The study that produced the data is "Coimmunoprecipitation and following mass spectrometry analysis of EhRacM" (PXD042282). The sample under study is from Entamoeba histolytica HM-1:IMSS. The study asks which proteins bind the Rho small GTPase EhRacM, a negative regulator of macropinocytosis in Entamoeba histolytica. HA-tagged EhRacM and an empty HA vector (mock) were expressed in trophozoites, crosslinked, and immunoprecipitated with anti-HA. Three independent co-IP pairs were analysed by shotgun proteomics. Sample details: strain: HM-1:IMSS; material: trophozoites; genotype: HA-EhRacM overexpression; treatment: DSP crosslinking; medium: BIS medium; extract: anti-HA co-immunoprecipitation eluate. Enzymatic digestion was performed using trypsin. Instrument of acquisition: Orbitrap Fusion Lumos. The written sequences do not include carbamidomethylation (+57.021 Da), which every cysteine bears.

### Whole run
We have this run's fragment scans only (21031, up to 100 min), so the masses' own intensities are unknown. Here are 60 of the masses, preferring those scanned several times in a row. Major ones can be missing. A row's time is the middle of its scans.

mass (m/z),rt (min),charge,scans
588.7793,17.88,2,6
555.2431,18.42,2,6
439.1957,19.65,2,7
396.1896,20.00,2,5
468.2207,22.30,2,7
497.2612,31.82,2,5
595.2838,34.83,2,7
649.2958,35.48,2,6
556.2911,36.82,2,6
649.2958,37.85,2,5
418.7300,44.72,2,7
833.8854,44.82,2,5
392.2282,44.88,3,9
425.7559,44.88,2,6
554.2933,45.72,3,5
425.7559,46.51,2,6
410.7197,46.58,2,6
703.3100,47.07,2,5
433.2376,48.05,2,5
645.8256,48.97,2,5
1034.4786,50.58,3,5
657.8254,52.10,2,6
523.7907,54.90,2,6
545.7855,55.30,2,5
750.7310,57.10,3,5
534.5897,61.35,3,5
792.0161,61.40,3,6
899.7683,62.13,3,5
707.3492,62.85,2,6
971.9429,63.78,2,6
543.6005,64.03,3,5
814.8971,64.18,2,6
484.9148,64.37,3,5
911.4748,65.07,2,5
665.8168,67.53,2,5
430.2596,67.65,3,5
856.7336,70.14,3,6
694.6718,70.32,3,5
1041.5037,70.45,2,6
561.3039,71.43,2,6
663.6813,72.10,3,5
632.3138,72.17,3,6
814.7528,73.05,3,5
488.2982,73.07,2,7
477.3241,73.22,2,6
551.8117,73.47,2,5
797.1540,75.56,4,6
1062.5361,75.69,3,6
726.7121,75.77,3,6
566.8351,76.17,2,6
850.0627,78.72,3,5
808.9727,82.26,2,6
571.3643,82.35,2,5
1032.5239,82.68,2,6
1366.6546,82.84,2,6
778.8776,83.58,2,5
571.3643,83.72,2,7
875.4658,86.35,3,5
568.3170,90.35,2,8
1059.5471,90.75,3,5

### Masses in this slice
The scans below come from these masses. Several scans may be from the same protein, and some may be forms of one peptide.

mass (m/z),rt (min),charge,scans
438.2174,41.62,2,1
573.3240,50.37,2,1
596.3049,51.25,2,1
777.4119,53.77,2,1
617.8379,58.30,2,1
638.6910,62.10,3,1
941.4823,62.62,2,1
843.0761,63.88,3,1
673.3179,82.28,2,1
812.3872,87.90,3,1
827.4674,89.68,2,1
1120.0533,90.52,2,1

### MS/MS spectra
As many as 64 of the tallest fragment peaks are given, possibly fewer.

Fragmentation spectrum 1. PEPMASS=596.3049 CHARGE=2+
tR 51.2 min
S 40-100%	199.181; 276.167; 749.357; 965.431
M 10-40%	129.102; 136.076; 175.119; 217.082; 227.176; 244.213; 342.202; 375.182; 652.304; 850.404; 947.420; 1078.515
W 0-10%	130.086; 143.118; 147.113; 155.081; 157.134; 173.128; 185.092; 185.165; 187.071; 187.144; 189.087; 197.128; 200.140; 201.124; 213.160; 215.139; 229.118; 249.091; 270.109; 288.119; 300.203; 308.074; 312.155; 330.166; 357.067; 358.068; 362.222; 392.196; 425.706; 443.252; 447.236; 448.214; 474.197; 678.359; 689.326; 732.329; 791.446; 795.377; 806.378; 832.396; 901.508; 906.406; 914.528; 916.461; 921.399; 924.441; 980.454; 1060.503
Leading candidate: IIDTPGFGDTR, very high, 99%
Marked peaks:
  155.08 internal PG
  175.12 y1
  189.09 internal DT-CO
  199.18 a2
  201.12 internal ID-CO
  217.08 internal DT
  227.18 b2
  229.12 internal ID
  276.17 y2
  312.16 internal IDT-H2O
  330.17 internal IDT
  342.20 b3
  375.18 y7^2+
  425.71 y8^2+
  443.25 b4
  448.21 y4
  474.20 internal PGFGD
  652.30 y6
  732.33 y7-NH3
  749.36 y7
  832.40 y8-H2O
  850.40 y8
  947.42 y9-H2O
  965.43 y9
  1060.50 y10-H2O
  1078.52 y10

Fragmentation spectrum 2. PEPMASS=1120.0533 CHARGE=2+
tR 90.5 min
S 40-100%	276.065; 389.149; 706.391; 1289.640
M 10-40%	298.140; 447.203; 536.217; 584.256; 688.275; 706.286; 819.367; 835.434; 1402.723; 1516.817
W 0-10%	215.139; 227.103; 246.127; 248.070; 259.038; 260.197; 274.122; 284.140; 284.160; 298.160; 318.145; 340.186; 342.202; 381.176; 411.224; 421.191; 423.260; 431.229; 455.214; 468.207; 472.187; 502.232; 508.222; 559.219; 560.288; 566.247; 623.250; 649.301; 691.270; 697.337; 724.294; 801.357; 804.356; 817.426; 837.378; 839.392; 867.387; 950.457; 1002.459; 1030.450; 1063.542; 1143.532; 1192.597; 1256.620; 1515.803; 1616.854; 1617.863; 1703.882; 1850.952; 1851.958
Leading candidate: DCIFSTIIPEIDEPWYLK, very high, 99%
Marked peaks:
  215.14 internal TI
  227.10 internal PE
  246.13 internal CI-CO
  248.07 a2
  260.20 y2
  274.12 internal CI
  276.07 b2
  284.14 internal PW
  340.19 internal IPE
  389.15 b3
  421.19 internal CIF
  423.26 y3
  447.20 internal PWY
  455.21 internal PEID
  508.22 a4
  536.22 b4
  560.29 internal PWYL
  584.26 internal PEIDE
  623.25 b5
  706.29 b6-H2O
  706.39 y5
  724.29 b6
  817.43 y6-H2O
  819.37 b7-H2O
  835.43 y6
  837.38 b7
  950.46 b8
  1063.54 y8
  1192.60 y9
  1289.64 b11
  1402.72 y11
  1515.80 y12
  1516.82 y12 isotope
  1616.85 y13
  1617.86 y13 isotope
  1703.88 y14
  1850.95 y15
  1851.96 y15 isotope

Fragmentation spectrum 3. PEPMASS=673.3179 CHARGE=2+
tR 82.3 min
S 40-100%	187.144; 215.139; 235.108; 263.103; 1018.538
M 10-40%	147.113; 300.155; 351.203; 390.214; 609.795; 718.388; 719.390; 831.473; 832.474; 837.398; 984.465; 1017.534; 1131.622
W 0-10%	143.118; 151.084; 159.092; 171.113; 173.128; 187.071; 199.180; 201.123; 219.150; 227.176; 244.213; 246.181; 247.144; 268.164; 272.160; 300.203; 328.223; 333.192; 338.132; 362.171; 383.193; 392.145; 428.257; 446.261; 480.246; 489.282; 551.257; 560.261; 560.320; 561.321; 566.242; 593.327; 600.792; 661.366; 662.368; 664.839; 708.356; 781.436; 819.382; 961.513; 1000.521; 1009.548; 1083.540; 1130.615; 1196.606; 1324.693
Leading candidate: DFVFEDLEGFK, very high, 99%
Marked peaks:
  147.11 y1
  235.11 a2
  263.10 b2
  300.16 internal LEG
  351.20 y3
  362.17 b3
  392.15 internal FED
  480.25 y4
  593.33 y5
  708.36 y6
  819.38 y7-H2O
  837.40 y7
  984.47 y8
  1083.54 y9
Likely also present: TLLGELGTAVGWK, 2+, precursor 672.88. Ions: b2 215.14, b3 328.22, y2 333.19, y3 390.21, y4 489.28, y5 560.32, y6 661.37, y7 718.39, y8 831.47, y10 1017.53, y11 1130.62

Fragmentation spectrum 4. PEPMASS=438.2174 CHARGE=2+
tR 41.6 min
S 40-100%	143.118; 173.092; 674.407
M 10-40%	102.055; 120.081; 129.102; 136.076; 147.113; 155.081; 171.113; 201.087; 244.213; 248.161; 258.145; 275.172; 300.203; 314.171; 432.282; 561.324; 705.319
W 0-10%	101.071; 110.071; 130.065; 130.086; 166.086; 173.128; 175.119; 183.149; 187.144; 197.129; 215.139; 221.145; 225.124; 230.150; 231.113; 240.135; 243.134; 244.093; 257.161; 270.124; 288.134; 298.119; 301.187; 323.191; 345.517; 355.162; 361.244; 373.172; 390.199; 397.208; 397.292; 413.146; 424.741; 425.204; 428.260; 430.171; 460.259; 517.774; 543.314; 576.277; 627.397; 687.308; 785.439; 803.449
Leading candidate: GIEWDQK, very high, 99%
Marked peaks:
  101.07 imm. Q
  102.06 imm. E
  129.10 y1-H2O
  130.09 y1-NH3
  143.12 a2
  147.11 y1
  171.11 b2
  257.16 y2-H2O
  258.15 y2-NH3
  275.17 y2
  373.17 y3-NH3
  390.20 y3
  430.17 internal WDQ
  576.28 y4
  687.31 y5-H2O
  705.32 y5
Likely also present: AELEALTK, 2+, precursor 437.75. Ions: b2 201.09, y2 248.16, b3 314.17, y3 361.24, y4 432.28, y5 561.32, y6 674.41, y7 803.45

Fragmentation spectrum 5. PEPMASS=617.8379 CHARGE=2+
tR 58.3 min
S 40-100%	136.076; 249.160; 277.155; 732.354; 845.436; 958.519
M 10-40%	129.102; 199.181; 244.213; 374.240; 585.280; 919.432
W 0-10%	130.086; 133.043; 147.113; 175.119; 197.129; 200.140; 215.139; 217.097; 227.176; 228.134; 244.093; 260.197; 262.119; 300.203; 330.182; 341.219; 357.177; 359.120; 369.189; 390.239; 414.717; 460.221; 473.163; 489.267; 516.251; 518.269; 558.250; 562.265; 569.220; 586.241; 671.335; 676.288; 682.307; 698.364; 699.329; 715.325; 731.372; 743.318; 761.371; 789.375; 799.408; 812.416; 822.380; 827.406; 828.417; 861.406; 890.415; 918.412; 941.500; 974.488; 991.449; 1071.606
Leading candidate: YIIINEDNLK, very high, 99%
Marked peaks:
  129.10 y1-H2O
  130.09 y1-NH3
  136.08 imm. Y
  147.11 y1
  199.18 internal II-CO
  200.14 internal IN-CO
  227.18 internal II
  228.13 internal IN
  244.09 internal NE
  249.16 a2
  260.20 y2
  277.16 b2
  341.22 internal IIN
  357.18 internal INE
  359.12 internal NED
  374.24 y3
  390.24 b3
  473.16 internal NEDN
  489.27 y4
  715.33 y6-NH3
  732.35 y6
  828.42 y7-NH3
  845.44 y7
  941.50 y8-NH3
  958.52 y8
  1071.61 y9

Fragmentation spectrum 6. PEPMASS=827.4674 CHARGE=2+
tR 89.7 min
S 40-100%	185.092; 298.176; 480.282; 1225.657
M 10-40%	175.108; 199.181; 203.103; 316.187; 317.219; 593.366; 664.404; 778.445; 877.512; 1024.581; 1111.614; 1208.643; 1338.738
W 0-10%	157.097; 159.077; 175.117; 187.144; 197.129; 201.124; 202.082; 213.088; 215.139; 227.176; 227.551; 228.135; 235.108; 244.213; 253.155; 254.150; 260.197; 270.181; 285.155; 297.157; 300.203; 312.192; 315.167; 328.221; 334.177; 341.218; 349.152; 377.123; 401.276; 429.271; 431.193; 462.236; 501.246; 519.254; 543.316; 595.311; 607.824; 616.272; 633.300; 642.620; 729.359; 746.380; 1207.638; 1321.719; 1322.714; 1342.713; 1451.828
Leading candidate: TTLLNSFVNAIYGIK, moderate, 70%; TTLLNSFVNALYGIK, very low, 30%
Marked peaks, assuming the first:
  175.11 a2
  185.09 b2-H2O
  187.14 internal TL-CO
  197.13 internal TL-H2O
  199.18 internal LL-CO
  202.08 internal NS
  203.10 b2
  215.14 internal TL
  227.18 internal LL
  228.14 internal LN
  235.11 internal SF
  260.20 y2
  285.16 internal VNA
  297.16 internal LNS-H2O
  298.18 b3-H2O
  315.17 internal LNS
  316.19 b3
  317.22 y3
  328.22 internal TLL
  334.18 internal SFV
  341.22 internal LLN
  349.15 internal NSF
  401.28 a4
  429.27 b4
  462.24 internal LNSF
  480.28 y4
  543.32 b5
  593.37 y5
  664.40 y6
  778.45 y7
  877.51 y8
  1024.58 y9
  1111.61 y10
  1207.64 y11-H2O
  1225.66 y11
  1321.72 y12-NH3
  1322.71 y12-NH3 isotope
  1338.74 y12
  1451.83 y13

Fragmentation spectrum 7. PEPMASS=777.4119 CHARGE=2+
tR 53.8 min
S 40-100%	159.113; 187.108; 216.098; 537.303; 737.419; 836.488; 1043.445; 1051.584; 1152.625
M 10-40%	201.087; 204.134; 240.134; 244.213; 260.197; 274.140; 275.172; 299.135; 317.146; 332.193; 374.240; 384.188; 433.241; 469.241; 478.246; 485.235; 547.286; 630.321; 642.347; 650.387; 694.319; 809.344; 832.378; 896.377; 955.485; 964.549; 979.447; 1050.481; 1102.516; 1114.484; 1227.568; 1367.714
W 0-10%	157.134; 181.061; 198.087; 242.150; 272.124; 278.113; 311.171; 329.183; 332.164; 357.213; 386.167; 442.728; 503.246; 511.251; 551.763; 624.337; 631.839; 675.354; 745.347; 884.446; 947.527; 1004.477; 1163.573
Leading candidate: SVSQTSQVSIYNIK, very high, 99%
Marked peaks:
  159.11 a2
  187.11 b2
  198.09 internal SQ-H2O
  216.10 internal SQ
  260.20 y2
  274.14 b3
  278.11 internal YN
  299.14 internal SQT-H2O
  317.15 internal SQT
  357.21 y3-NH3
  374.24 y3
  384.19 b4-H2O
  485.24 b5-H2O
  503.25 b5
  537.30 y4
  631.84 y11-H2O^2+
  650.39 y5
  675.35 y12-H2O^2+
  737.42 y6
  836.49 y7
  947.53 y8-NH3
  964.55 y8
  1051.58 y9
  1152.63 y10
  1367.71 y12

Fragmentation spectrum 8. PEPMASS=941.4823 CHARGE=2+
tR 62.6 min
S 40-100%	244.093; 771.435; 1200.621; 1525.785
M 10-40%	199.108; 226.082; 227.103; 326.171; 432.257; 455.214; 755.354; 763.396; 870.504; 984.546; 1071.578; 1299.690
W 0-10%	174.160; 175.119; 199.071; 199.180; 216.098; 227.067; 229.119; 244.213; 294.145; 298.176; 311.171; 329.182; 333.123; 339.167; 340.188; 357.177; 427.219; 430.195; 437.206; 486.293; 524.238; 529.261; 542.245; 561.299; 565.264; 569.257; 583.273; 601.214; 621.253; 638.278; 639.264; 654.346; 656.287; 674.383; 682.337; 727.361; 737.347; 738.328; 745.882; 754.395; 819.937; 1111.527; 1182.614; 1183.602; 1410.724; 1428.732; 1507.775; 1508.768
Leading candidate: ENIPEVESNVPIEGSIR, very high, 99%
Marked peaks:
  175.12 y1
  199.11 internal PE-CO
  216.10 a2
  226.08 b2-H2O
  227.07 b2-NH3
  227.10 internal PE
  229.12 internal EV
  244.09 b2
  311.17 internal NVP
  326.17 internal PEV
  329.18 a3
  339.17 b3-H2O
  340.19 internal IPE
  357.18 b3
  430.20 internal VESN
  432.26 y4
  437.21 b4-NH3
  455.21 internal PEVE
  542.25 internal PEVES
  561.30 y5
  565.26 b5-H2O
  583.27 b5
  654.35 a6
  656.29 internal PEVESN
  674.38 y6
  682.34 b6
  763.40 y14^2+
  771.44 y7
  819.94 y15^2+
  870.50 y8
  984.55 y9
  1071.58 y10
  1111.53 b10
  1182.61 y11-H2O
  1183.60 y11-NH3
  1200.62 y11
  1299.69 y12
  1410.72 y13-H2O
  1428.73 y13
  1507.78 y14-H2O
  1508.77 y14-NH3
  1525.79 y14

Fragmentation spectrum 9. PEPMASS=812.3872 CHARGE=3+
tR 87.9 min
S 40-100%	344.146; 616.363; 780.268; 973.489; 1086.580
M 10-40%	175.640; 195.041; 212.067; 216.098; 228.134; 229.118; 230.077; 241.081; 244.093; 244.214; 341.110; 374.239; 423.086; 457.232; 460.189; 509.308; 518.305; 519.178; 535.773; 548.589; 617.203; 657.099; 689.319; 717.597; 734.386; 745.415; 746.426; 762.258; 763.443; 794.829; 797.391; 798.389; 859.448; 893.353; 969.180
Leading candidate: DNEEEYIVEDIINNEEINLK, very high, 99%
Marked peaks:
  212.07 b2-H2O
  216.10 internal NE-CO
  228.13 internal IN
  229.12 internal VE
  230.08 b2
  244.09 internal NE
  341.11 b3-H2O
  344.15 internal VED
  374.24 y3
  457.23 internal IVED
  616.36 y5
  617.20 b5
  745.42 y6
  762.26 b6-H2O
  780.27 b6
  859.45 y7
  893.35 b7
  973.49 y8
  1086.58 y9

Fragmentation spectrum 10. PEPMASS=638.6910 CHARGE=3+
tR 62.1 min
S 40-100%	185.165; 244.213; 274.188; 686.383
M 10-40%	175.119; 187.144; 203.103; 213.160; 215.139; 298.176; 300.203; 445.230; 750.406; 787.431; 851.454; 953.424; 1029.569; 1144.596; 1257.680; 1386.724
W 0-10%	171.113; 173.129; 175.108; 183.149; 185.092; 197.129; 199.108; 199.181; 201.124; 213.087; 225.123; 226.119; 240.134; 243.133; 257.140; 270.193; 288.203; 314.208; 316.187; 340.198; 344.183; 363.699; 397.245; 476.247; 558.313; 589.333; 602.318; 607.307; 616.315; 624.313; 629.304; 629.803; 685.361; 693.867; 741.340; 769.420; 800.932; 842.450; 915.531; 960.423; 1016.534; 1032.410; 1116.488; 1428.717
Leading candidate: VITTIEIDNKTPLSDVR, moderate, 70%; VLTTIEIDNKTPLSDVR, very low, 30%
Marked peaks, assuming the first:
  171.11 internal TP-CO
  173.13 internal LS-CO
  175.11 internal TT-CO
  175.12 y1
  185.09 internal TT-H2O
  185.17 a2
  187.14 internal IT-CO
  197.13 internal IT-H2O
  199.11 internal TP
  201.12 internal LS
  203.10 internal TT
  213.16 b2
  215.14 internal IT
  225.12 internal IE-H2O
  243.13 internal IE
  274.19 y2
  298.18 internal PLS
  314.21 b3
  316.19 internal ITT
  344.18 internal TIE
  397.25 b4-H2O
  445.23 internal TTIE
  476.25 y4
  589.33 y5
  686.38 y6
  693.87 y12^2+
  750.41 y13^2+
  769.42 y7-H2O
  787.43 y7
  800.93 y14^2+
  842.45 y15-H2O^2+
  851.45 y15^2+
  915.53 y8
  1029.57 y9
  1144.60 y10
  1257.68 y11
  1386.72 y12

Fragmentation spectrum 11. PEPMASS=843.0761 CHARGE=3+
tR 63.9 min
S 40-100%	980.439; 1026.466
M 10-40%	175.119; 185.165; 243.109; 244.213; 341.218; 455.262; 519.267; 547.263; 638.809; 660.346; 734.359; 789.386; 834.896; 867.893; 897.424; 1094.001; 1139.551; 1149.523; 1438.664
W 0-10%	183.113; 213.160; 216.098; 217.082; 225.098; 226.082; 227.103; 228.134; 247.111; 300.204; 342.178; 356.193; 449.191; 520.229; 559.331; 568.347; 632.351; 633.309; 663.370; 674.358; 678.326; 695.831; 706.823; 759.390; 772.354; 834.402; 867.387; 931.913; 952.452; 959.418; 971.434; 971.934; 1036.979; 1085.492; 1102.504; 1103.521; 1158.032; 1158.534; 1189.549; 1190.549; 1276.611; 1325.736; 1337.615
Leading candidate: IVQNIPESAYFYTPDDDRVER, very high, 99%
Marked peaks:
  175.12 y1
  185.17 a2
  213.16 b2
  217.08 internal ES
  227.10 internal PE
  228.13 internal VQ
  243.11 internal QN
  341.22 b3
  342.18 internal VQN
  356.19 internal QNI
  455.26 b4
  559.33 y4
  568.35 b5
  674.36 y5
  706.82 y11^2+
  772.35 y6-NH3
  789.39 y6
  867.39 y14^2+
  867.89 y14^2+ isotope
  931.91 y15^2+
  971.43 y16-H2O^2+
  971.93 y16-NH3^2+
  980.44 y16^2+
  1036.98 y17^2+
  1085.49 y9-NH3
  1094.00 y18^2+
  1102.50 y9
  1103.52 b19-H2O^2+
  1149.52 y19-NH3^2+
  1158.03 y19^2+
  1158.53 y19^2+ isotope

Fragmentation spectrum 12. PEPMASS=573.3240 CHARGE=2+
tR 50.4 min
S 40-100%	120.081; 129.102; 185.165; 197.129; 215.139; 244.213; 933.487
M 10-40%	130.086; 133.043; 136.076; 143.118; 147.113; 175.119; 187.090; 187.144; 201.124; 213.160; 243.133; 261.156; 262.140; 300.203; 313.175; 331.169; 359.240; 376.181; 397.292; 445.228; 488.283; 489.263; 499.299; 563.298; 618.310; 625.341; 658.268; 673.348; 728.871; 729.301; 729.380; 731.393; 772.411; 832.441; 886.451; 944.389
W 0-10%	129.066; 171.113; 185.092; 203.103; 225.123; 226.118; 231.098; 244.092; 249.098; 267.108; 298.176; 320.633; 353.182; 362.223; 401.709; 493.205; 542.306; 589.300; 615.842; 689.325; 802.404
Leading candidate: VITTIEIDNK, low, 60%; VLTTIEIDNK, very low, 25%; VLTTLEIDNK, very low, 10%
Marked peaks, assuming the first:
  129.10 y1-H2O
  130.09 y1-NH3
  147.11 y1
  185.17 a2
  213.16 b2
  261.16 y2
  376.18 y3
  445.23 internal TTIE
  489.26 y4
  618.31 y5
  731.39 y6
  832.44 y7
  933.49 y8

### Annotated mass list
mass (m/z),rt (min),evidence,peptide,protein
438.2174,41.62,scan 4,GIEWDQK,G domain-containing protein (C4M7D6)
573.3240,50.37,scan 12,VITTIEIDNK (I or L uncertain),G domain-containing protein (C4M7D6)
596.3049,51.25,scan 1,IIDTPGFGDTR,G domain-containing protein (C4M7D6)
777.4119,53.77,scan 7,SVSQTSQVSIYNIK,G domain-containing protein (C4M7D6)
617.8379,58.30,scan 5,YIIINEDNLK,G domain-containing protein (C4M7D6)
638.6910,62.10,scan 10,VITTIEIDNKTPLSDVR (I or L uncertain),G domain-containing protein (C4M7D6)
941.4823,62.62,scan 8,ENIPEVESNVPIEGSIR,G domain-containing protein (C4M7D6)
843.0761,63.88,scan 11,IVQNIPESAYFYTPDDDRVER,G domain-containing protein (C4M7D6)
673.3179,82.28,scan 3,DFVFEDLEGFK,G domain-containing protein (C4M7D6)
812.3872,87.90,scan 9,DNEEEYIVEDIINNEEINLK,G domain-containing protein (C4M7D6)
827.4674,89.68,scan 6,TTLLNSFVNAIYGIK (I or L uncertain),G domain-containing protein (C4M7D6)
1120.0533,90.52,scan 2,DCIFSTIIPEIDEPWYLK,G domain-containing protein (C4M7D6)

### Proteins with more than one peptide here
- Scans 1, 2, 3, 4, 5, 6, 7, 8, 9, 10, 11 and 12: 12 peptides of G domain-containing protein (EHI_011270, C4M7D6). These scans cover residues 90-106, 108-148, 199-209, 252-268, 309-323, 330-339, 345-358, 368-385 and 460-477 of its 805 residues.